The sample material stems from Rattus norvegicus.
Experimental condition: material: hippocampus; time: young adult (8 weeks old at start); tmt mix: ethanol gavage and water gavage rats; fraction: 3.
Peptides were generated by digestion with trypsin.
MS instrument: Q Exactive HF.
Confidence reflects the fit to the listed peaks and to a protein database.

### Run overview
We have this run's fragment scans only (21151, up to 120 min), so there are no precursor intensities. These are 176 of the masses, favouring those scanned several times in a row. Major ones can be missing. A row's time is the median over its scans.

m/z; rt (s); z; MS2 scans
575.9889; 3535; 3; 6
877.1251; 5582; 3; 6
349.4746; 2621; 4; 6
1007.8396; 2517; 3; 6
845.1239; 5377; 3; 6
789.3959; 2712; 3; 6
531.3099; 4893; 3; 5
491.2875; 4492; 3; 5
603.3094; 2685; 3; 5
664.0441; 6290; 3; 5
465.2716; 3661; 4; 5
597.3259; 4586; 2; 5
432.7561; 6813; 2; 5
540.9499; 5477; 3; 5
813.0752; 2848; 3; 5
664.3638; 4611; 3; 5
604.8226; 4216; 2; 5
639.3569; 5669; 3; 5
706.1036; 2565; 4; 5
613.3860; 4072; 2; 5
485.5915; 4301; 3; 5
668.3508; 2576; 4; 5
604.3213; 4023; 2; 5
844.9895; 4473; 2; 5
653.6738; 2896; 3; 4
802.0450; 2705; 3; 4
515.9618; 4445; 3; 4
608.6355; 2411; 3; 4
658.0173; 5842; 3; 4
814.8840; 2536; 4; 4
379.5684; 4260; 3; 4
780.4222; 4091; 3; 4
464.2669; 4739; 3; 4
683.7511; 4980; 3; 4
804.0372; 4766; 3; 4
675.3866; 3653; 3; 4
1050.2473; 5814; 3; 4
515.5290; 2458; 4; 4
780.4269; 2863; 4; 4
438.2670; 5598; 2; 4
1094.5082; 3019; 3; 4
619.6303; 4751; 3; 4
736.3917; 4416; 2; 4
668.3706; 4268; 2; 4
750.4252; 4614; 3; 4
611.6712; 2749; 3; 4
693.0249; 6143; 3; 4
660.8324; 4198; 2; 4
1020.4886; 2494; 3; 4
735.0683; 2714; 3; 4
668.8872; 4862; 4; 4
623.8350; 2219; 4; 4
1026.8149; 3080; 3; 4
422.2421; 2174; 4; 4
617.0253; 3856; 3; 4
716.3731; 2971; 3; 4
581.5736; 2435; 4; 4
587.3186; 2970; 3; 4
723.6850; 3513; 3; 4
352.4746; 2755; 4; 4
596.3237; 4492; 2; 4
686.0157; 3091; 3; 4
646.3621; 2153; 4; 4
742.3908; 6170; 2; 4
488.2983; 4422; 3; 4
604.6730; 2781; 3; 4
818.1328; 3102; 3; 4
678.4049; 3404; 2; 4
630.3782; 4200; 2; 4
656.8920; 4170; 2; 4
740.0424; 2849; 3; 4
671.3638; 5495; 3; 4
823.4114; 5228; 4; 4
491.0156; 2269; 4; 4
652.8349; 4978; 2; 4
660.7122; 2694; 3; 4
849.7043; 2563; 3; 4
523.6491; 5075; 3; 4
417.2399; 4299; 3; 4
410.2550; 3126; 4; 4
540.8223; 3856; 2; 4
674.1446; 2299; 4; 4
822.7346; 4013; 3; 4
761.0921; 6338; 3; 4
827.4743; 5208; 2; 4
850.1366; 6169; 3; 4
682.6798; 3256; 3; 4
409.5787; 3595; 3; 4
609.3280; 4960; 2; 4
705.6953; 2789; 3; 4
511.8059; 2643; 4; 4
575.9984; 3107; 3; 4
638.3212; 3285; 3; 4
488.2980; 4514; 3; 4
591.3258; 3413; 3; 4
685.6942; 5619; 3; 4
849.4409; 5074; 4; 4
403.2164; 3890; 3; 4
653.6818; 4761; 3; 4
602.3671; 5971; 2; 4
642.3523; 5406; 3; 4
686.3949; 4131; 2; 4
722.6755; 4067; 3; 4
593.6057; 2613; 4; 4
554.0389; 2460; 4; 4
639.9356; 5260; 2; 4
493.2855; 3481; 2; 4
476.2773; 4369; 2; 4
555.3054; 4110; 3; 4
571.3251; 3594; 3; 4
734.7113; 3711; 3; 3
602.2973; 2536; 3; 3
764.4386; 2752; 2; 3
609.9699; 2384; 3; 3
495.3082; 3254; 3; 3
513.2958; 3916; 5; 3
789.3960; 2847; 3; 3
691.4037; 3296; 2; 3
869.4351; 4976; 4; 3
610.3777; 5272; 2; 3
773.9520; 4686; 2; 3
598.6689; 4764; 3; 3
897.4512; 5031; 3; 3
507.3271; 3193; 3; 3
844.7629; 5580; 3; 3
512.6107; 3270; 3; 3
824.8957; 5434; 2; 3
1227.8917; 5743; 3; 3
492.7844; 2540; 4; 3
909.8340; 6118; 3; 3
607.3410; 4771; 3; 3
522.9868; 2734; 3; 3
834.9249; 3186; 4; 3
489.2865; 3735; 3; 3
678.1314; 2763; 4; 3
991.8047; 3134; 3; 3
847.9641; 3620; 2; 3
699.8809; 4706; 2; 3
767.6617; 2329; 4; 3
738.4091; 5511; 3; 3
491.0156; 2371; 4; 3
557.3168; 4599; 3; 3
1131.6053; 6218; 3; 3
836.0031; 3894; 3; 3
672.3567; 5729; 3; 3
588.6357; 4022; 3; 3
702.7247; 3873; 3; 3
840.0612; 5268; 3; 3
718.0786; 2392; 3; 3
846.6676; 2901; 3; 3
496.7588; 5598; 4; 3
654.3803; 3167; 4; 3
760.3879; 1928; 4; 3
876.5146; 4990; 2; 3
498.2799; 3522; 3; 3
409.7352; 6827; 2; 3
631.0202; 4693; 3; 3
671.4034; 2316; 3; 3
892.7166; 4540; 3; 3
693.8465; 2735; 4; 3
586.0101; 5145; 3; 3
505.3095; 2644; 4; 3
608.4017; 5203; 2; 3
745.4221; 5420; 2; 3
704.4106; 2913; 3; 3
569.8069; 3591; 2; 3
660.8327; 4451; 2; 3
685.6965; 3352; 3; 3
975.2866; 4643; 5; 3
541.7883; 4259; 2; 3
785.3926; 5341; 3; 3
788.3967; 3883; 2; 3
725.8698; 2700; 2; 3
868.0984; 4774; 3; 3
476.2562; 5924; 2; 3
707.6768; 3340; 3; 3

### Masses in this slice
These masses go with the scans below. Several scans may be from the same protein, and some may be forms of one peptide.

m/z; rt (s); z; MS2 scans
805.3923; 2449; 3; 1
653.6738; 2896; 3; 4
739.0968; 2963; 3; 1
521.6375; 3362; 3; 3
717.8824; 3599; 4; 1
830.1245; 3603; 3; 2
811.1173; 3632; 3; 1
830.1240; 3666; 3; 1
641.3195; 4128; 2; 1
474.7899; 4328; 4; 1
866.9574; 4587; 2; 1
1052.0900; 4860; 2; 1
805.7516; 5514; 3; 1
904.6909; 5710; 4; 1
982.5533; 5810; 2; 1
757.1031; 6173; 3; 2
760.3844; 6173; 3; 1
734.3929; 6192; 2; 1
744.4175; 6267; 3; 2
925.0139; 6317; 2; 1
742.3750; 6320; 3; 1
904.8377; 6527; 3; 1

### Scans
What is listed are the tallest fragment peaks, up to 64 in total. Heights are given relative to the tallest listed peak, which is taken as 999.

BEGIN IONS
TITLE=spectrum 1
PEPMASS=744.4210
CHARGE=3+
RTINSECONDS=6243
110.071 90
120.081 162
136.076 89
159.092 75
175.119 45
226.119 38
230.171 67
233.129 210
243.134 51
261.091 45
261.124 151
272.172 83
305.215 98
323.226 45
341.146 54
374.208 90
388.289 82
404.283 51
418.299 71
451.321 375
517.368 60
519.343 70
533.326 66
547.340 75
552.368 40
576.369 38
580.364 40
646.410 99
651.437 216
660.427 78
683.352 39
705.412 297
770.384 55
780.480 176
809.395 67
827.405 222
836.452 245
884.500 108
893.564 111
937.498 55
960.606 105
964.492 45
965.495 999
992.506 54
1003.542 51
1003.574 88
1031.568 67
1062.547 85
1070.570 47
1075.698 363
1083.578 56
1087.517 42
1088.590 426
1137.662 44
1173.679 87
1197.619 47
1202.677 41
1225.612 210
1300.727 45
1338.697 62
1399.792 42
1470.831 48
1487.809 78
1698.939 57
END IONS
Fragment ions: {"451.321": "y1", "651.437": "y3", "780.480": "y4", "893.564": "y5", "519.343": "b2", "576.369": "b3", "705.412": "b4", "836.452": "b5", "965.495": "b6", "1062.547": "b7", "1225.612": "b8", "1338.697": "b9", "937.498": "a6", "1197.619": "a8", "233.129": "internal PY-CO", "243.134": "internal LE", "261.091": "internal EM", "261.124": "internal PY", "374.208": "internal PYL", "136.076": "imm Y", "305.215": "whole tag"}
First choice: (+304.21)-TLGEMEPYLLELSK(+304.21)
Probability correct: 98%
Competing matches: nothing close

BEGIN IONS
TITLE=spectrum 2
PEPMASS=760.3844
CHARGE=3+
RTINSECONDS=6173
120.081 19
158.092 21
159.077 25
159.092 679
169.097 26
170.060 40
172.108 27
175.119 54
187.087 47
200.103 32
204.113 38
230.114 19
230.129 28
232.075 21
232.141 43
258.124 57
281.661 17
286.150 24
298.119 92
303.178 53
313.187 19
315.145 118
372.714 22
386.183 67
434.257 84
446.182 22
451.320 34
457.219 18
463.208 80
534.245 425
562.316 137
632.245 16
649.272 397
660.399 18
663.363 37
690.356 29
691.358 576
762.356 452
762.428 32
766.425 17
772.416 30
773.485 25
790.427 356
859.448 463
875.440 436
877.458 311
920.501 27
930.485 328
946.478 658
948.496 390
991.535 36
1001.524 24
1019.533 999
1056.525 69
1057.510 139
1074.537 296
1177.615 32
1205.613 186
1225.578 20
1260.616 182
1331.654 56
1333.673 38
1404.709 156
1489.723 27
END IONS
Fragment ions: {"175.119": "y1", "232.141": "y2", "303.178": "y3", "463.208": "y4", "534.245": "y5", "649.272": "y6", "762.356": "y7", "875.440": "y8", "946.478": "y9", "1074.537": "y10", "1260.616": "y11", "1331.654": "y12", "1489.723": "y14", "434.257": "b1", "562.316": "b2", "691.358": "b3", "790.427": "b4", "877.458": "b5", "948.496": "b6", "1019.533": "b7", "1205.613": "b8", "1333.673": "b9", "1404.709": "b10", "158.092": "y1-NH3", "286.150": "y3-NH3", "446.182": "y4-NH3", "632.245": "y6-NH3", "1056.525": "y10-H2O", "1057.510": "y10-NH3", "772.416": "b4-H2O", "859.448": "b5-H2O", "930.485": "b6-H2O", "1001.524": "b7-H2O", "663.363": "a3", "762.428": "a4", "920.501": "a6", "991.535": "a7", "1177.615": "a8", "159.077": "internal SA", "172.108": "internal QA-CO", "200.103": "internal QA", "230.114": "internal SAA", "230.129": "internal AW-CO", "232.075": "internal AC(+57.02)", "258.124": "internal AW", "313.187": "internal QAL", "315.145": "internal WQ", "386.183": "internal AWQ", "457.219": "internal AAWQ", "159.092": "imm W"}
First choice: (+304.21)-EQEVSAAWQALLDAC(+57.02)AGR
Probability correct: 99%
Competing matches: nothing close

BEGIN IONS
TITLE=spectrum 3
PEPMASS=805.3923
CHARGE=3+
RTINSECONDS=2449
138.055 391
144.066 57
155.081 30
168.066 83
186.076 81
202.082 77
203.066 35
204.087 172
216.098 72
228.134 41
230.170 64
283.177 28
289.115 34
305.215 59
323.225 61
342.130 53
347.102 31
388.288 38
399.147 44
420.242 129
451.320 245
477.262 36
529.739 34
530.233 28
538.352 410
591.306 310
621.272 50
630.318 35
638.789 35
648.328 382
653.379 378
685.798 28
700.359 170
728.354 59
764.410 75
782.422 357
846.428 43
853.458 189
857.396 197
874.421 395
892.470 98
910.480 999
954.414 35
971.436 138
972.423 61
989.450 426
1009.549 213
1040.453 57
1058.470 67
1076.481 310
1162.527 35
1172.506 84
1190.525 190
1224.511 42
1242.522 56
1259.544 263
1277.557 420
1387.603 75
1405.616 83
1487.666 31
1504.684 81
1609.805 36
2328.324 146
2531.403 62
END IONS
Fragment ions: {"451.320": "y1", "538.352": "y2", "653.379": "y3", "782.422": "y4", "853.458": "y5", "910.480": "y6", "1009.549": "y7", "420.242": "b1", "477.262": "b2", "591.306": "b3", "648.328": "b4", "874.421": "b6", "989.450": "b7", "1076.481": "b8", "1190.525": "b9", "1277.557": "b10", "1405.616": "b11", "1504.684": "b12", "764.410": "y4-H2O", "892.470": "y6-H2O", "630.318": "b4-H2O", "728.354": "b5-NH3", "857.396": "b6-NH3", "971.436": "b7-H2O", "972.423": "b7-NH3", "1058.470": "b8-H2O", "1172.506": "b9-H2O", "1259.544": "b10-H2O", "1387.603": "b11-H2O", "1487.666": "b12-NH3", "846.428": "a6", "1162.527": "a9", "155.081": "internal GP", "202.082": "internal SN", "203.066": "internal DS", "216.098": "internal SQ", "228.134": "internal QV", "289.115": "internal SNS", "342.130": "internal PED", "305.215": "whole tag"}
First choice: (+304.21)-DGNGPEDSNSQVGAEDSK(+304.21)
Probability correct: 99%
Competing matches: nothing close

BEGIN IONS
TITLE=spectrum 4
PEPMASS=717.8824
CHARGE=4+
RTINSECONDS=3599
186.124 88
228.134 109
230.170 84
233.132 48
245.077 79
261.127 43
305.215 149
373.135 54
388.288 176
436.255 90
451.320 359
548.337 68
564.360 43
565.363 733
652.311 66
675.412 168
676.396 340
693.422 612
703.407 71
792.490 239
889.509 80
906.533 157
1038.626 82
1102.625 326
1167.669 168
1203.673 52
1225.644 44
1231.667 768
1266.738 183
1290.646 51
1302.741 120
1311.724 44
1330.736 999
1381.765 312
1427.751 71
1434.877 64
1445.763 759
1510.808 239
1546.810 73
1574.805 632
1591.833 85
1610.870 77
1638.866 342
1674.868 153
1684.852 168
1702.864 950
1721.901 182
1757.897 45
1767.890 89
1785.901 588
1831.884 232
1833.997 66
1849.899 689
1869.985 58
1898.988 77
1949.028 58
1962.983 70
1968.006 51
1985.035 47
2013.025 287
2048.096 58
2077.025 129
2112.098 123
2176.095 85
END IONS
Fragment ions: {"451.320": "y1", "565.363": "y2", "693.422": "y3", "792.490": "y4", "906.533": "y5", "436.255": "b1", "1102.625": "b4", "1231.667": "b5", "1330.736": "b6", "1445.763": "b7", "1574.805": "b8", "1702.864": "b9", "1849.899": "b10", "1962.983": "b11", "2077.025": "b12", "2176.095": "b13", "548.337": "y2-NH3", "675.412": "y3-H2O", "676.396": "y3-NH3", "889.509": "y5-NH3", "652.311": "b3-H2O", "1038.626": "b4-CH4SO", "1167.669": "b5-CH4SO", "1266.738": "b6-CH4SO", "1381.765": "b7-CH4SO", "1427.751": "b7-H2O", "1510.808": "b8-CH4SO", "1638.866": "b9-CH4SO", "1684.852": "b9-H2O", "1785.901": "b10-CH4SO", "1831.884": "b10-H2O", "1898.988": "b11-CH4SO", "2013.025": "b12-CH4SO", "2112.098": "b13-CH4SO", "1203.673": "a5", "1302.741": "a6", "1546.810": "a8", "1674.868": "a9", "228.134": "internal LN", "233.132": "internal M(+15.99)L-CO", "245.077": "internal DE", "261.127": "internal M(+15.99)L", "373.135": "internal DEQ", "305.215": "whole tag"}
First choice: (+304.21)-MSM(+15.99)K(+304.21)EVDEQM(+15.99)LNVQNK(+304.21)
Probability correct: 98%
Competing matches: nothing close

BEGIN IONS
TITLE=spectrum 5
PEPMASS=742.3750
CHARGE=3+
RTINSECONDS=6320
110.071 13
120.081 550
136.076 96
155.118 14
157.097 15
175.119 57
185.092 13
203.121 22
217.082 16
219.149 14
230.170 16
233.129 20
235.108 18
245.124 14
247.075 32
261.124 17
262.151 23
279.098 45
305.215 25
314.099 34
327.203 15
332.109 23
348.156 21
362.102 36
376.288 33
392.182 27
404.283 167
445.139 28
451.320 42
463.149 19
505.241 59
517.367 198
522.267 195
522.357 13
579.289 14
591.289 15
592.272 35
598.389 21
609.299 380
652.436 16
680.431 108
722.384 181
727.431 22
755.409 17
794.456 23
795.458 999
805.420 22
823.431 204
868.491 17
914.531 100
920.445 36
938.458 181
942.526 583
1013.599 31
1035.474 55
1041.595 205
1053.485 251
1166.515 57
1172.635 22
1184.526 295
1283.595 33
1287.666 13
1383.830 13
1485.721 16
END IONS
Fragment ions: {"175.119": "y1", "262.151": "y2", "522.267": "y4", "609.299": "y5", "722.384": "y6", "823.431": "y7", "938.458": "y8", "1053.485": "y9", "1184.526": "y10", "1283.595": "y11", "404.283": "b1", "517.367": "b2", "680.431": "b3", "795.458": "b4", "942.526": "b5", "1041.595": "b6", "1172.635": "b7", "1287.666": "b8", "245.124": "y2-NH3", "505.241": "y4-NH3", "591.289": "y5-H2O", "592.272": "y5-NH3", "805.420": "y7-H2O", "920.445": "y8-H2O", "1035.474": "y9-H2O", "1166.515": "y10-H2O", "1485.721": "b10-H2O", "376.288": "a1", "652.436": "a3", "914.531": "a5", "1013.599": "a6", "157.097": "internal SP-CO", "185.092": "internal SP", "217.082": "internal DT", "233.129": "internal PY-CO", "247.075": "internal MD", "261.124": "internal PY", "279.098": "internal YD", "314.099": "internal DDT-H2O", "332.109": "internal DDT", "348.156": "internal SPY", "362.102": "internal MDD", "392.182": "internal LYD", "463.149": "internal MDDT", "120.081": "imm F", "136.076": "imm Y", "305.215": "whole tag"}
First choice: (+304.21)-VLYDFVMDDTISPYSR
Probability correct: 99%
Competing matches: nothing close

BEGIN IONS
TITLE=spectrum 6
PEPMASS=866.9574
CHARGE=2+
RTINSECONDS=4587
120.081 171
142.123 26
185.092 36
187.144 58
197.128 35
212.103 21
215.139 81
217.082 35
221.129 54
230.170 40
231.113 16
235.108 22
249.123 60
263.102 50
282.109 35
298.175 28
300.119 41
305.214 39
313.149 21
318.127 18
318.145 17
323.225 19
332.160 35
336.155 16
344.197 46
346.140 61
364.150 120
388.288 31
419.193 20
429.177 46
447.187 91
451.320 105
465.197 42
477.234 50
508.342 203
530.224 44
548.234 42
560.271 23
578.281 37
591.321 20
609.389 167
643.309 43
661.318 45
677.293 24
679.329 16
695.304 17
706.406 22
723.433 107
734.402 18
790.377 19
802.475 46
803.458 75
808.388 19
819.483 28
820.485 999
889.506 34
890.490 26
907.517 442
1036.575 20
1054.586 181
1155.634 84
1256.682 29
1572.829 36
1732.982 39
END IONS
Fragment ions: {"451.320": "y1", "508.342": "y2", "609.389": "y3", "723.433": "y4", "820.485": "y5", "907.517": "y6", "1054.586": "y7", "1155.634": "y8", "1256.682": "y9", "215.139": "b2", "477.234": "b4", "578.281": "b5", "679.329": "b6", "706.406": "y4-NH3", "802.475": "y5-H2O", "803.458": "y5-NH3", "889.506": "y6-H2O", "890.490": "y6-NH3", "1036.575": "y7-H2O", "197.128": "b2-H2O", "344.197": "b3-H2O", "560.271": "b5-H2O", "661.318": "b6-H2O", "808.388": "b7-H2O", "187.144": "a2", "185.092": "internal SP", "212.103": "internal PN", "217.082": "internal DT", "221.129": "internal TF-CO", "231.113": "internal TF-H2O", "235.108": "internal FS", "249.123": "internal TF", "263.102": "internal FD", "313.149": "internal PNT", "318.145": "internal TFS-H2O", "332.160": "internal FSP", "336.155": "internal TFS", "346.140": "internal TFD-H2O", "364.150": "internal TFD", "465.197": "internal TFDT", "120.081": "imm F", "305.214": "whole tag"}
First choice: LTFDTTFSPNTGK(+304.21)
Probability correct: 99%
Competing matches: nothing close

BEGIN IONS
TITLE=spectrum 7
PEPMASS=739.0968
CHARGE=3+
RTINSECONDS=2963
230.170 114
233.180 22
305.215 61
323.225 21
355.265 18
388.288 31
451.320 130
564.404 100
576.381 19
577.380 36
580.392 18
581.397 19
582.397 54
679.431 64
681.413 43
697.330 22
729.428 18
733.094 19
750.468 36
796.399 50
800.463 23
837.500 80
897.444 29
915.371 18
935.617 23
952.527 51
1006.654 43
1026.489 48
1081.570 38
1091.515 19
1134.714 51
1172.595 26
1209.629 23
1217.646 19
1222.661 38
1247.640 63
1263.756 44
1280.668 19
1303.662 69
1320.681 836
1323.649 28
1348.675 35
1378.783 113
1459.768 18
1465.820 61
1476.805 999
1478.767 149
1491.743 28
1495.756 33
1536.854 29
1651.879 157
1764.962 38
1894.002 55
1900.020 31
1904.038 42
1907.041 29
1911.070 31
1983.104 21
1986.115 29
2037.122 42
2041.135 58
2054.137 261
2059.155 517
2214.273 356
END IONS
Fragment ions: {"451.320": "y1", "564.404": "y2", "679.431": "y3", "750.468": "y4", "837.500": "y5", "952.527": "y6", "1081.570": "y7", "1209.629": "y8", "1280.668": "y9", "1478.767": "y11", "935.617": "b3", "1006.654": "b4", "1134.714": "b5", "1263.756": "b6", "1378.783": "b7", "1465.820": "b8", "1536.854": "b9", "1651.879": "b10", "1764.962": "b11", "733.094": "precursor-H2O+++", "305.215": "whole tag"}
First choice: (+304.21)-K(+304.21)PTAQEDSADLK(+304.21)
Probability correct: 99%
Competing matches: nothing close

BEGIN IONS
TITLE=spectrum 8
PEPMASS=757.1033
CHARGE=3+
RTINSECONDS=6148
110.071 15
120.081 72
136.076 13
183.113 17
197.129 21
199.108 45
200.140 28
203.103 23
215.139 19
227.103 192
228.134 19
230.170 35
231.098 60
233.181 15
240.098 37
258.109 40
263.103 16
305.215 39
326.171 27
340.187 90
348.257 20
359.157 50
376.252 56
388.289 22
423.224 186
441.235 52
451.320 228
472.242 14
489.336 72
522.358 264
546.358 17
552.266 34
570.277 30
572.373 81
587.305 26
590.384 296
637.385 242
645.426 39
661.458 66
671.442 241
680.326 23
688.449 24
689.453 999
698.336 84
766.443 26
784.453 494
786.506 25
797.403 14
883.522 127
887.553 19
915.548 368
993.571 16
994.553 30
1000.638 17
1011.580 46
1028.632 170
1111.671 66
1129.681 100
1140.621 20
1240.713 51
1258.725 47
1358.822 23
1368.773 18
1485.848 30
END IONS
Fragment ions: {"451.320": "y1", "522.358": "y2", "637.385": "y3", "784.453": "y4", "883.522": "y5", "1011.580": "y6", "1140.621": "y7", "376.252": "b1", "489.336": "b2", "590.384": "b3", "689.453": "b4", "786.506": "b5", "915.548": "b6", "1028.632": "b7", "1129.681": "b8", "1258.725": "b9", "1485.848": "b11", "766.443": "y4-H2O", "993.571": "y6-H2O", "994.553": "y6-NH3", "572.373": "b3-H2O", "671.442": "b4-H2O", "1111.671": "b8-H2O", "1240.713": "b9-H2O", "1368.773": "b10-H2O", "348.257": "a1", "661.458": "a4", "887.553": "a6", "1000.638": "a7", "197.129": "internal VP", "199.108": "internal PE-CO", "200.140": "internal QV-CO", "203.103": "internal TQ(+0.98)-CO", "215.139": "internal LT", "227.103": "internal PE", "228.134": "internal QV", "231.098": "internal TQ(+0.98)", "258.109": "internal Q(+0.98)Q", "263.103": "internal FD", "326.171": "internal VPE", "340.187": "internal PEL", "359.157": "internal TQ(+0.98)Q", "441.235": "internal PELT", "472.242": "internal LTQ(+0.98)Q", "570.277": "internal PELTQ(+0.98)", "698.336": "internal PELTQ(+0.98)Q", "120.081": "imm F", "305.215": "whole tag"}
First choice: (+304.21)-ALTVPELTQ(+0.98)QVFDAK(+304.21)
Probability correct: 99%
Competing matches: nothing close

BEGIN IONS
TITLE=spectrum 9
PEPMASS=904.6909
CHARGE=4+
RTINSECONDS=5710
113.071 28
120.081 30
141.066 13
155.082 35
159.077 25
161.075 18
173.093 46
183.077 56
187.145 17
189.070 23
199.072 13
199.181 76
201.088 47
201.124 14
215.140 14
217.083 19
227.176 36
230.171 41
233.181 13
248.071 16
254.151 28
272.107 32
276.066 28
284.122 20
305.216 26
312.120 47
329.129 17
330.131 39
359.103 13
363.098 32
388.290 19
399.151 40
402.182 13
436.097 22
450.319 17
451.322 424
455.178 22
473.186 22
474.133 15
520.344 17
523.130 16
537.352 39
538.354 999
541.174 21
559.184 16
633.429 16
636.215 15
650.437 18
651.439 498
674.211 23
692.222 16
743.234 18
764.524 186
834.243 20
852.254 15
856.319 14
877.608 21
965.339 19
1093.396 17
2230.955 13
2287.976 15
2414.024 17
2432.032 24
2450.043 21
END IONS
Fragment ions: {"451.322": "y1", "538.354": "y2", "651.439": "y3", "764.524": "y4", "877.608": "y5", "201.088": "b2", "330.131": "b3", "692.222": "b6", "852.254": "b7", "965.339": "b8", "1093.396": "b9", "2450.043": "b24", "520.344": "y2-H2O", "633.429": "y3-H2O", "183.077": "b2-H2O", "312.120": "b3-H2O", "399.151": "b4-H2O", "559.184": "b5-H2O", "674.211": "b6-H2O", "834.243": "b7-H2O", "2230.955": "b21-H2O", "2287.976": "b22-H2O", "2432.032": "b24-H2O", "173.093": "a2", "141.066": "internal GT-H2O", "159.077": "internal GT", "161.075": "internal GM-CO", "187.145": "internal LT-CO", "189.070": "internal GM", "199.072": "internal ES-H2O", "199.181": "internal LL-CO", "201.124": "internal SL", "215.140": "internal LT", "217.083": "internal ES", "227.176": "internal LL", "248.071": "internal SC(+57.02)", "276.066": "internal C(+57.02)D", "363.098": "internal SC(+57.02)D", "402.182": "internal C(+57.02)LQ", "436.097": "internal C(+57.02)DC(+57.02)", "523.130": "internal SC(+57.02)DC(+57.02)", "120.081": "imm F", "305.216": "whole tag"}
First choice: EAESC(+57.02)DC(+57.02)LQGFQLTHSLGGGTGSGMGTLLISK(+304.21)
Probability correct: 90%
Competing matches: nothing close

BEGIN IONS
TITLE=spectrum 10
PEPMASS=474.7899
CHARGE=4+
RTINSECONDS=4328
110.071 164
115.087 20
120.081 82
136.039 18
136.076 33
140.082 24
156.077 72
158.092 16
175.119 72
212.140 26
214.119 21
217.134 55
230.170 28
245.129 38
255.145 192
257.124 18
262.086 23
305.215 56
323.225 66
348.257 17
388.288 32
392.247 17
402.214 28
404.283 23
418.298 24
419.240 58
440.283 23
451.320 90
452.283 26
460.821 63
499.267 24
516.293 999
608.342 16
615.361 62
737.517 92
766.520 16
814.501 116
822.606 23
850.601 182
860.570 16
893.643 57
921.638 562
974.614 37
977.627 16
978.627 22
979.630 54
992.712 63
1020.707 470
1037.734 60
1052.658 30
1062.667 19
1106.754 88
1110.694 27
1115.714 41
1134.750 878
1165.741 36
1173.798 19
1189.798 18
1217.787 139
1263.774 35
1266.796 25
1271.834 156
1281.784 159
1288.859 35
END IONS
Fragment ions: {"175.119": "y1", "419.240": "y3", "516.293": "y4", "615.361": "y5", "737.517": "b1", "850.601": "b2", "921.638": "b3", "1020.707": "b4", "1134.750": "b5", "1281.784": "b6", "158.092": "y1-NH3", "255.145": "y2-NH3", "402.214": "y3-NH3", "499.267": "y4-NH3", "1217.787": "b6-CH4SO", "1263.774": "b6-H2O", "822.606": "a2", "893.643": "a3", "992.712": "a4", "1106.754": "a5", "214.119": "internal VN", "217.134": "internal PF-CO", "245.129": "internal PF", "262.086": "internal NM(+15.99)", "120.081": "imm F", "305.215": "whole tag"}
First choice: (+304.21)-K(+304.21)LAVNM(+15.99)VPFPR
Probability correct: 99%
Competing matches: nothing close

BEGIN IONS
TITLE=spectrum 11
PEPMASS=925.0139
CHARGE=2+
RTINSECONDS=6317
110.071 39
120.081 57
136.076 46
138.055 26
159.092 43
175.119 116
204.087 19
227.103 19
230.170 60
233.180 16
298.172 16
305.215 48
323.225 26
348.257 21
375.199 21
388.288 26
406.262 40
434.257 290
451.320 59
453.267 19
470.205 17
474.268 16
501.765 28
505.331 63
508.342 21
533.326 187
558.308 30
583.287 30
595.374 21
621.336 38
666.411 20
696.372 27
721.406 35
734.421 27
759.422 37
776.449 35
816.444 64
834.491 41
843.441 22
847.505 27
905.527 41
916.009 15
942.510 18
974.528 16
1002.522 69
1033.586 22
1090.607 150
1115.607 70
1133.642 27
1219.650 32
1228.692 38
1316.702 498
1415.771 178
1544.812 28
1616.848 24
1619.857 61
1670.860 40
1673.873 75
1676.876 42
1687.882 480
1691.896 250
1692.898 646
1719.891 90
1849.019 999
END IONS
Fragment ions: {"175.119": "y1", "375.199": "y3", "474.268": "y4", "621.336": "y5", "734.421": "y6", "847.505": "y7", "1033.586": "y8", "1090.607": "y9", "1219.650": "y10", "1316.702": "y11", "1415.771": "y12", "434.257": "b1", "533.326": "b2", "759.422": "b4", "816.444": "b5", "1002.522": "b6", "1115.607": "b7", "1228.692": "b8", "406.262": "a1", "505.331": "a2", "974.528": "a6", "916.009": "precursor-H2O++", "1849.019": "precursor", "470.205": "internal PEGW", "583.287": "internal PEGWL", "696.372": "internal PEGWLI", "120.081": "imm F", "159.092": "imm W", "305.215": "whole tag"}
First choice: (+304.21)-EVPEGWLIFVAER
Probability correct: 99%
Competing matches: nothing close

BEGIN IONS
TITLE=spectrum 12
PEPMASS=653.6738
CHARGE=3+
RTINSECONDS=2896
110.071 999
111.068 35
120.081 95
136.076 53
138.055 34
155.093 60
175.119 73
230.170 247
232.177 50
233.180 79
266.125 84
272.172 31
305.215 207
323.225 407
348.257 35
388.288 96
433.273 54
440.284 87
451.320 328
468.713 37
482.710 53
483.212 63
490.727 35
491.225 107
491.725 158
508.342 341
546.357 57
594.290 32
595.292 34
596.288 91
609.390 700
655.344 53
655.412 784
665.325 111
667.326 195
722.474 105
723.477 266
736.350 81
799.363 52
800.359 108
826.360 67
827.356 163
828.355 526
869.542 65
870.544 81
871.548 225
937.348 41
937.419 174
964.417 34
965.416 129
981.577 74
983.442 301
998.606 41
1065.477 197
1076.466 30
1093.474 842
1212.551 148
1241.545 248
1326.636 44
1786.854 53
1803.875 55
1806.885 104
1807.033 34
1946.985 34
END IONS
Fragment ions: {"451.320": "y1", "508.342": "y2", "609.390": "y3", "722.474": "y4", "869.542": "y5", "594.290": "b2", "665.325": "b3", "110.071": "imm H", "120.081": "imm F", "305.215": "whole tag"}
First choice: (+304.21)-C(+57.02)EAC(+57.02)HQFITGK(+304.21)
Probability correct: 99%
Competing matches: nothing close

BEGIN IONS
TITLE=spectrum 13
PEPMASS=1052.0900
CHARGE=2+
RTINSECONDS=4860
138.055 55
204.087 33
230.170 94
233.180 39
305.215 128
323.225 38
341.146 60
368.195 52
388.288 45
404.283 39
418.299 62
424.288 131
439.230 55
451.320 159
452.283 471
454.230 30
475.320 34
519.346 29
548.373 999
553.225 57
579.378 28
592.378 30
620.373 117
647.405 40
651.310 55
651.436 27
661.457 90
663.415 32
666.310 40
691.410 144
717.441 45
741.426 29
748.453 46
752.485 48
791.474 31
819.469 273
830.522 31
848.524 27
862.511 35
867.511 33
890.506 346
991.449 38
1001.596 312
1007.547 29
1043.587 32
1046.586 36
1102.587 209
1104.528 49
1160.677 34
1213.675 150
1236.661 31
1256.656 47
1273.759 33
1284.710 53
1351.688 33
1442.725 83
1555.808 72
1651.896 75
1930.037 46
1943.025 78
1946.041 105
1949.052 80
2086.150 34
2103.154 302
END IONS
Fragment ions: {"451.320": "y1", "548.373": "y2", "661.457": "y3", "1001.596": "y6", "1213.675": "y8", "1284.710": "y9", "1651.896": "y13", "452.283": "b1", "620.373": "b3", "691.410": "b4", "819.469": "b5", "890.506": "b6", "1102.587": "b8", "1442.725": "b11", "1555.808": "b12", "424.288": "a1", "592.378": "a3", "663.415": "a4", "791.474": "a5", "862.511": "a6", "1043.587": "precursor-NH3++", "341.146": "internal PNE", "368.195": "internal PAAQ", "439.230": "internal PAAQA", "454.230": "internal PNEI", "553.225": "internal PDPNE", "666.310": "internal PDPNEI", "305.215": "whole tag"}
First choice: (+304.21)-FPAAQAPDPNEIPK(+304.21)
Probability correct: 99%
Competing matches: nothing close

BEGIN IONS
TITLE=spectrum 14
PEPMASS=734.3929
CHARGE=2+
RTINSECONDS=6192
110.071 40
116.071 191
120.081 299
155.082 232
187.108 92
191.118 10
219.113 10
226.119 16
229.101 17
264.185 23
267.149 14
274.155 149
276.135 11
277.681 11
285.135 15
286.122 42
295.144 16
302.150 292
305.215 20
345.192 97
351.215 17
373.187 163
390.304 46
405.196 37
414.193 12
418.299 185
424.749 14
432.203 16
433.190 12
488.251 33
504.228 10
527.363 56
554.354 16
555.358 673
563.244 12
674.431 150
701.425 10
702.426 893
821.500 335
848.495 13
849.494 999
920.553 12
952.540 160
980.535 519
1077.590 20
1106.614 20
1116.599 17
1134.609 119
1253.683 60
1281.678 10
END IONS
Fragment ions: {"116.071": "y1", "187.108": "y2", "488.251": "y5", "418.299": "b1", "555.358": "b2", "702.426": "b3", "849.494": "b4", "980.535": "b5", "1077.590": "b6", "1134.609": "b7", "1281.678": "b8", "373.187": "y4-H2O", "1116.599": "b7-H2O", "390.304": "a1", "527.363": "a2", "674.431": "a3", "821.500": "a4", "952.540": "a5", "1106.614": "a7", "1253.683": "a8", "155.082": "internal PG", "191.118": "internal FA-CO", "219.113": "internal FA", "229.101": "internal MP", "267.149": "internal FF-CO", "276.135": "internal GFA", "285.135": "internal HF", "286.122": "internal MPG", "295.144": "internal FF", "302.150": "internal PGF", "432.203": "internal HFF", "433.190": "internal FMPG", "563.244": "internal HFFM", "110.071": "imm H", "120.081": "imm F", "305.215": "whole tag"}
First choice: (+304.21)-LHFFMPGFAP
Probability correct: 99%
Competing matches: nothing close

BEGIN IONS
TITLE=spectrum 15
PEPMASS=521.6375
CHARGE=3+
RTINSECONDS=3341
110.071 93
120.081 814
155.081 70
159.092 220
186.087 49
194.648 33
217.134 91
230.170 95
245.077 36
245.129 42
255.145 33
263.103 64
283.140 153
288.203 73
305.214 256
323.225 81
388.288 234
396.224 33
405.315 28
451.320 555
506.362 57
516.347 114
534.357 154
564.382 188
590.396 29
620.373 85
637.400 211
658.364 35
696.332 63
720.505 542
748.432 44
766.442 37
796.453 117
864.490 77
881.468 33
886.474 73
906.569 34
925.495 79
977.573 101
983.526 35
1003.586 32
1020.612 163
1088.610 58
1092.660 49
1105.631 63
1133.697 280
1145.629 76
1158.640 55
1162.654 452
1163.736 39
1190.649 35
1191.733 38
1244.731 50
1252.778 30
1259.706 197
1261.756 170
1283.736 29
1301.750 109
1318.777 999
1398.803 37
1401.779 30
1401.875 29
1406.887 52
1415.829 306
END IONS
Fragment ions: {"451.320": "y1", "720.505": "y3", "906.569": "y5", "1020.612": "y6", "1133.697": "y7", "1261.756": "y8", "1318.777": "y9", "1415.829": "y10", "245.129": "b2", "590.396": "y2-NH3", "1003.586": "y6-NH3", "1244.731": "y8-NH3", "1301.750": "y9-NH3", "1398.803": "y10-NH3", "217.134": "a2", "155.081": "internal PG", "186.087": "internal GQ", "283.140": "internal PGQ", "396.224": "internal PGQL", "120.081": "imm F", "305.214": "whole tag"}
First choice: FPGQLNADLRK(+304.21)
Probability correct: 99%
Competing matches: nothing close

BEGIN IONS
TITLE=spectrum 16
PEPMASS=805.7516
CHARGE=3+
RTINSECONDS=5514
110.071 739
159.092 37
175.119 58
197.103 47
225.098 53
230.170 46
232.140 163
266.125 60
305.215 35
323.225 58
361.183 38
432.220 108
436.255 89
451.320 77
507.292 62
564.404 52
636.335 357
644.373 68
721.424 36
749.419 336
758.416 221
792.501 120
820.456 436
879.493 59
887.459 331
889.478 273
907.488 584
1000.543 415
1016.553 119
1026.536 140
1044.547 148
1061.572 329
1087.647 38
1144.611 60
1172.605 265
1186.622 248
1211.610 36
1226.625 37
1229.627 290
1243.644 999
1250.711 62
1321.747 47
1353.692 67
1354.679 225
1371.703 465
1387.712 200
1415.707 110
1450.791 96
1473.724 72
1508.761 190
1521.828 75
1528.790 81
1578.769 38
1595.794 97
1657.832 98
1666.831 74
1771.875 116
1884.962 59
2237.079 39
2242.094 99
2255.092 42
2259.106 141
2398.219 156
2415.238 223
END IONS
Fragment ions: {"175.119": "y1", "232.140": "y2", "361.183": "y3", "432.220": "y4", "644.373": "y6", "758.416": "y7", "887.459": "y8", "1000.543": "y9", "1186.622": "y10", "1243.644": "y11", "1371.703": "y12", "1508.761": "y13", "1595.794": "y14", "1666.831": "y15", "436.255": "b1", "507.292": "b2", "636.335": "b3", "749.419": "b4", "820.456": "b5", "907.488": "b6", "1044.547": "b7", "1172.605": "b8", "1229.627": "b9", "1415.707": "b10", "1528.790": "b11", "1657.832": "b12", "1771.875": "b13", "1884.962": "b14", "1226.625": "y11-NH3", "1353.692": "y12-H2O", "1354.679": "y12-NH3", "1578.769": "y14-NH3", "889.478": "b6-H2O", "1026.536": "b7-H2O", "1211.610": "b9-H2O", "721.424": "a4", "879.493": "a6", "1016.553": "a7", "1144.611": "a8", "1387.712": "a10", "2415.238": "precursor", "197.103": "internal SH-CO", "225.098": "internal SH", "266.125": "internal HQ", "110.071": "imm H", "159.092": "imm W", "305.215": "whole tag"}
First choice: (+304.21)-MAELASHQGWLENIVAEGR
Probability correct: 99%
Competing matches: nothing close

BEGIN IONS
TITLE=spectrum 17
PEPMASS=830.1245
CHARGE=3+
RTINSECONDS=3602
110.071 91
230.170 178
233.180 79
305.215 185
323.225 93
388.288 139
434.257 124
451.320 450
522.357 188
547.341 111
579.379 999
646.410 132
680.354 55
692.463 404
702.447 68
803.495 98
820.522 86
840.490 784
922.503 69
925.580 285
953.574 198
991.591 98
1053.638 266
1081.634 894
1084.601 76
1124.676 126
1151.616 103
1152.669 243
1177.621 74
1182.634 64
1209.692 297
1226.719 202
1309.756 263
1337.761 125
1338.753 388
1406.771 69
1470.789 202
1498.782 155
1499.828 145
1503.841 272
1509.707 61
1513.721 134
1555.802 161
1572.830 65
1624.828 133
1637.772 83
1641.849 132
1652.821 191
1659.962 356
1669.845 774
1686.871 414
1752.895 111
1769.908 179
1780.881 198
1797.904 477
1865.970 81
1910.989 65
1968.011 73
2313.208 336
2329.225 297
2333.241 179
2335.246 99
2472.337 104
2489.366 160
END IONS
Fragment ions: {"451.320": "y1", "522.357": "y2", "579.379": "y3", "692.463": "y4", "820.522": "y5", "991.591": "y7", "1151.616": "y8", "434.257": "b1", "547.341": "b2", "646.410": "b3", "840.490": "b4", "953.574": "b5", "1081.634": "b6", "1152.669": "b7", "1209.692": "b8", "1337.761": "b9", "803.495": "y5-NH3", "925.580": "a5", "1053.638": "a6", "1124.676": "a7", "1309.756": "a9", "110.071": "imm H", "305.215": "whole tag"}
First choice: (+304.21)-EIVH(+57.02)IQAGQC(+57.02)GNQIGAK(+304.21)
Probability correct: 45%
Competing matches: (+304.21)-EIVH(+57.02)LQAGQC(+57.02)GNQIGAK(+304.21) (prob. 45%)

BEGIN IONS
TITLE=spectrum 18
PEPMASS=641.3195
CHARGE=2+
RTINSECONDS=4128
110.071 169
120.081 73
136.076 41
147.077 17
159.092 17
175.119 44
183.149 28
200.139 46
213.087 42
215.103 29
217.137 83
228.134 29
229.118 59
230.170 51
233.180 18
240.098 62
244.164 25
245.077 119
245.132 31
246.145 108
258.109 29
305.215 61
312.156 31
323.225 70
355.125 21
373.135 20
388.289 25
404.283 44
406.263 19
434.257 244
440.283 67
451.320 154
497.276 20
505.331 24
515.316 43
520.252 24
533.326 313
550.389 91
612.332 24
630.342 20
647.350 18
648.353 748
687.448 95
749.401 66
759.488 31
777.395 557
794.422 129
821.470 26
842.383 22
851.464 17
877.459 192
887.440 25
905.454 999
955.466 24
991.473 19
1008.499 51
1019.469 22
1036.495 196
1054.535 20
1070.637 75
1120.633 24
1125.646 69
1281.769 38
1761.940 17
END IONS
Fragment ions: {"246.145": "y2", "434.257": "b1", "533.326": "b2", "648.353": "b3", "777.395": "b4", "905.454": "b5", "1036.495": "b6", "228.134": "y2-H2O", "229.118": "y2-NH3", "515.316": "b2-H2O", "630.342": "b3-H2O", "887.440": "b5-H2O", "1019.469": "b6-NH3", "406.263": "a1", "505.331": "a2", "749.401": "a4", "877.459": "a5", "1008.499": "a6", "215.103": "internal VD", "217.137": "internal ML-CO", "240.098": "internal EQ-H2O", "245.077": "internal DE", "245.132": "internal ML", "258.109": "internal EQ", "355.125": "internal DEQ-H2O", "373.135": "internal DEQ", "305.215": "whole tag"}
First choice: (+304.21)-EVDEQMLN
Probability correct: 99%
Competing matches: nothing close

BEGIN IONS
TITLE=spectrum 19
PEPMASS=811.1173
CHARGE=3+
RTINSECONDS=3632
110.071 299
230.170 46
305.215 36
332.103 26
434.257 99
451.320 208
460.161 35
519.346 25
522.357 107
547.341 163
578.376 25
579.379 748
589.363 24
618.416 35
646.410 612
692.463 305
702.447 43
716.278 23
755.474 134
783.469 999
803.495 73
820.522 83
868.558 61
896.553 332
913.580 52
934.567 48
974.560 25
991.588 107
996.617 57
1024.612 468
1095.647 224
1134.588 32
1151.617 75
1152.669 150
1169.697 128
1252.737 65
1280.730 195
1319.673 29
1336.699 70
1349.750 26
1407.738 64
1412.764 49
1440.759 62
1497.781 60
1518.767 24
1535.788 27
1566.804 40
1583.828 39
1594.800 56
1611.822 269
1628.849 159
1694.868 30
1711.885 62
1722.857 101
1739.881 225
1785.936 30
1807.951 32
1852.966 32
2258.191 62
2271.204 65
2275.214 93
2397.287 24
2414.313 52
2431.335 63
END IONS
Fragment ions: {"451.320": "y1", "522.357": "y2", "579.379": "y3", "692.463": "y4", "820.522": "y5", "934.567": "y6", "991.588": "y7", "1151.617": "y8", "1336.699": "y10", "1407.738": "y11", "1535.788": "y12", "1785.936": "y14", "434.257": "b1", "547.341": "b2", "646.410": "b3", "783.469": "b4", "896.553": "b5", "1024.612": "b6", "1095.647": "b7", "1152.669": "b8", "1280.730": "b9", "1440.759": "b10", "1497.781": "b11", "1611.822": "b12", "1739.881": "b13", "1852.966": "b14", "803.495": "y5-NH3", "974.560": "y7-NH3", "1134.588": "y8-NH3", "1319.673": "y10-NH3", "1518.767": "y12-NH3", "1594.800": "b12-NH3", "1722.857": "b13-NH3", "519.346": "a2", "618.416": "a3", "755.474": "a4", "868.558": "a5", "996.617": "a6", "1252.737": "a9", "1412.764": "a10", "1583.828": "a12", "1711.885": "a13", "2431.335": "precursor", "332.103": "internal C(+57.02)GN", "460.161": "internal QC(+57.02)GN", "110.071": "imm H", "305.215": "whole tag"}
First choice: (+304.21)-EIVHIQAGQC(+57.02)GNQIGAK(+304.21)
Probability correct: 50%
Competing matches: (+304.21)-EIVHLQAGQC(+57.02)GNQIGAK(+304.21) (prob. 50%)

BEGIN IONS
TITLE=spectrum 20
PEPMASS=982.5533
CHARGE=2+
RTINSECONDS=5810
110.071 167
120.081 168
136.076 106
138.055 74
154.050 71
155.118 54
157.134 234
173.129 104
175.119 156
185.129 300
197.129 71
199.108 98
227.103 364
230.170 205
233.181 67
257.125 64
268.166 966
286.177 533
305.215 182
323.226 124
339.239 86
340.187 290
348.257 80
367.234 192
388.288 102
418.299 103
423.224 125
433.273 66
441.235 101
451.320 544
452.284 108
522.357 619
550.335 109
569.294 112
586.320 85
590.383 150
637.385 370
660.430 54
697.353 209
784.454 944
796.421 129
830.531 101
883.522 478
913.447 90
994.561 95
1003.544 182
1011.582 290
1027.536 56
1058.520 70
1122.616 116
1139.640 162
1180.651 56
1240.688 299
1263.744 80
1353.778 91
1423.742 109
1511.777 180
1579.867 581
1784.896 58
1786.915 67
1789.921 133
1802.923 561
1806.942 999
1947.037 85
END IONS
Compared with scan 8, this peptide measures about 305.20 Da lighter. The peaks in common include that scan's y1, y2, y3, y4, y5 and y6. Moved by the same mass: scan 8's b11 to 1180.651.
Fragment ions: {"451.320": "y1", "522.357": "y2", "637.385": "y3", "784.454": "y4", "883.522": "y5", "1011.582": "y6", "1139.640": "y7", "1240.688": "y8", "1353.778": "y9", "1579.867": "y11", "185.129": "b2", "286.177": "b3", "1180.651": "b11", "994.561": "y6-NH3", "1122.616": "y7-NH3", "268.166": "b3-H2O", "367.234": "b4-H2O", "157.134": "a2", "197.129": "internal VP", "199.108": "internal PE-CO", "227.103": "internal PE", "257.125": "internal QQ", "340.187": "internal PEL", "441.235": "internal PELT", "569.294": "internal PELTQ", "697.353": "internal PELTQQ", "120.081": "imm F", "305.215": "whole tag"}
First choice: ALTVPELTQQVFDAK(+304.21)
Probability correct: 99%
Competing matches: nothing close

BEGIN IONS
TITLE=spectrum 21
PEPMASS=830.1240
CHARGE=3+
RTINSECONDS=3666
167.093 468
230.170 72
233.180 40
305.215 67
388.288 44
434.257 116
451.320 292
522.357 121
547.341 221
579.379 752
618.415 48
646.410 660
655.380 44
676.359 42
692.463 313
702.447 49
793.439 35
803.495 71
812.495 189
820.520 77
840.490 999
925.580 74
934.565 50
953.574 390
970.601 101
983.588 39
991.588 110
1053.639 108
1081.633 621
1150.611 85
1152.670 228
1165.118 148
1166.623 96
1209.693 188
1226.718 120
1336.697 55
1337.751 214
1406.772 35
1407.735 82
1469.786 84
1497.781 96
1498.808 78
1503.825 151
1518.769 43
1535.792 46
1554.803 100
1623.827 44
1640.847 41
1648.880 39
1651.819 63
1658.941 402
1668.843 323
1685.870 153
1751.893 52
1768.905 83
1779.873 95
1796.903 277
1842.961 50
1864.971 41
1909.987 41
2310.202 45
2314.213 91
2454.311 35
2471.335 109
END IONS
Fragment ions: {"451.320": "y1", "522.357": "y2", "579.379": "y3", "692.463": "y4", "820.520": "y5", "934.565": "y6", "991.588": "y7", "1336.697": "y10", "1407.735": "y11", "1535.792": "y12", "1648.880": "y13", "1842.961": "y14", "434.257": "b1", "547.341": "b2", "646.410": "b3", "840.490": "b4", "953.574": "b5", "1081.633": "b6", "1152.670": "b7", "1209.693": "b8", "1337.751": "b9", "1497.781": "b10", "1554.803": "b11", "1668.843": "b12", "1796.903": "b13", "1909.987": "b14", "803.495": "y5-NH3", "1518.769": "y12-NH3", "1651.819": "b12-NH3", "1779.873": "b13-NH3", "618.415": "a3", "812.495": "a4", "925.580": "a5", "1053.639": "a6", "1469.786": "a10", "1640.847": "a12", "1768.905": "a13", "305.215": "whole tag"}
First choice: (+304.21)-EIVH(+57.02)IQAGQC(+57.02)GNQIGAK(+304.21)
Probability correct: 45%
Competing matches: (+304.21)-EIVH(+57.02)LQAGQC(+57.02)GNQIGAK(+304.21) (prob. 45%)

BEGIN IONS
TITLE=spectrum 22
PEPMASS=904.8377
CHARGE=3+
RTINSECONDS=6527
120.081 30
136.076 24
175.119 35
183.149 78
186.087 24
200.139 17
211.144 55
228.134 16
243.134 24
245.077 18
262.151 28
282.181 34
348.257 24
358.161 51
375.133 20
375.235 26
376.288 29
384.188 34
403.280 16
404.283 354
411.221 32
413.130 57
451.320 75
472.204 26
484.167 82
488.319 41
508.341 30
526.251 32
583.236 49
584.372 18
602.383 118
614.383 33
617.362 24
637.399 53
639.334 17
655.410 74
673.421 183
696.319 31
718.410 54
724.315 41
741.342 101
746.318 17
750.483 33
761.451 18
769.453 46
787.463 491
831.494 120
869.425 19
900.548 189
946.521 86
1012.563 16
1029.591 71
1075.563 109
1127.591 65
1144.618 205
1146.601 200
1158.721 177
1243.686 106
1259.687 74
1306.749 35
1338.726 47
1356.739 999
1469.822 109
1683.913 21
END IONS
Fragment ions: {"175.119": "y1", "262.151": "y2", "375.235": "y3", "488.319": "y4", "617.362": "y5", "718.410": "y6", "831.494": "y7", "946.521": "y8", "1075.563": "y9", "1146.601": "y10", "1259.687": "y11", "1356.739": "y12", "1469.822": "y13", "1683.913": "y15", "404.283": "b1", "602.383": "b3", "673.421": "b4", "787.463": "b5", "900.548": "b6", "1029.591": "b7", "1144.618": "b8", "1243.686": "b9", "1338.726": "y12-H2O", "584.372": "b3-H2O", "655.410": "b4-H2O", "769.453": "b5-H2O", "1012.563": "b7-NH3", "1127.591": "b8-NH3", "376.288": "a1", "183.149": "internal LP-CO", "186.087": "internal AN", "200.139": "internal NL-CO", "211.144": "internal LP", "228.134": "internal NL", "243.134": "internal LE", "245.077": "internal ED", "282.181": "internal PLA", "358.161": "internal LED", "384.188": "internal PTAN", "411.221": "internal PLAE", "472.204": "internal NLED", "526.251": "internal PLAED", "639.334": "internal PLAEDL"}
First choice: (+304.21)-VPTANLEDVLPLAEDLTEILSR
Probability correct: 99%
Competing matches: nothing close

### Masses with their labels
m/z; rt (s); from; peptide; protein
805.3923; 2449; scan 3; (+304.21)-DGNGPEDSNSQVGAEDSK(+304.21); Ogfr
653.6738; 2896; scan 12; (+304.21)-C(+57.02)EAC(+57.02)HQFITGK(+304.21); Ablim1
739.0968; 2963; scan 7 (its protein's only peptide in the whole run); (+304.21)-K(+304.21)PTAQEDSADLK(+304.21); Mtcl2 (rests on one peptide)
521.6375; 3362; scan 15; FPGQLNADLRK(+304.21); Tubb5 (or a close relative)
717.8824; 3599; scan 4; (+304.21)-MSM(+15.99)K(+304.21)EVDEQM(+15.99)LNVQNK(+304.21); Tubb5 (or a close relative)
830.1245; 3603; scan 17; (+304.21)-EIVH(+57.02)IQAGQC(+57.02)GNQIGAK(+304.21) (I or L uncertain); Tubb5 (or a close relative)
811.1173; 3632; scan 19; (+304.21)-EIVHIQAGQC(+57.02)GNQIGAK(+304.21) (I or L uncertain); Tubb5 (or a close relative)
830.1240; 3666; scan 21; (+304.21)-EIVH(+57.02)IQAGQC(+57.02)GNQIGAK(+304.21) (I or L uncertain); Tubb5 (or a close relative)
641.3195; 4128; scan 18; (+304.21)-EVDEQMLN; Tubb5 (or a close relative)
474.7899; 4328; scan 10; (+304.21)-K(+304.21)LAVNM(+15.99)VPFPR; Tubb5 (or a close relative)
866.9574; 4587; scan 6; LTFDTTFSPNTGK(+304.21); Vdac2
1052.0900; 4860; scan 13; (+304.21)-FPAAQAPDPNEIPK(+304.21); Ablim1
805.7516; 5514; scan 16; (+304.21)-MAELASHQGWLENIVAEGR; Spectrin beta chain (A6HCB4)
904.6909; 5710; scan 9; EAESC(+57.02)DC(+57.02)LQGFQLTHSLGGGTGSGMGTLLISK(+304.21); Tubb5 (or a close relative)
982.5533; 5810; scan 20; ALTVPELTQQVFDAK(+304.21); Tubb5
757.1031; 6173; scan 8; (+304.21)-ALTVPELTQ(+0.98)QVFDAK(+304.21); Tubb5
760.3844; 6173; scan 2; (+304.21)-EQEVSAAWQALLDAC(+57.02)AGR; Spectrin beta chain (A6HCB4)
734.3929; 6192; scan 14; (+304.21)-LHFFMPGFAP; Tubb5 (or a close relative)
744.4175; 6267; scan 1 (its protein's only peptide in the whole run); (+304.21)-TLGEMEPYLLELSK(+304.21); Dph6 (rests on one peptide)
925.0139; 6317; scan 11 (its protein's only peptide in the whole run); (+304.21)-EVPEGWLIFVAER; Col18a1 (rests on one peptide)
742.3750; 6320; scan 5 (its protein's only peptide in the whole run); (+304.21)-VLYDFVMDDTISPYSR; Degs1 (rests on one peptide)
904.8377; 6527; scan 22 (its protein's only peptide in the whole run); (+304.21)-VPTANLEDVLPLAEDLTEILSR; Gc (rests on one peptide)

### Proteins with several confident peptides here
- Scans 2 and 16: 2 peptides of Spectrin beta chain (LOC314251, A6HCB4). These scans cover residues 1319-1337 and 1888-1905 of its 2347 residues.
- Scans 4, 8, 9, 10, 14, 15, 17, 18, 19, 20 and 21: 8 peptides of Tubulin beta-5 chain (Tubb5, P69897). These scans cover residues 3-19, 123-154, 242-272, 283-297 and 321-336 of its 444 residues. 7 of the peptides could also come from a close relative.
- Scans 12 and 13: 2 peptides of Actin-binding LIM protein 1 (Ablim1, A0A8I5Y6A1). These scans cover residues 312-322 and 661-674 of its 889 residues.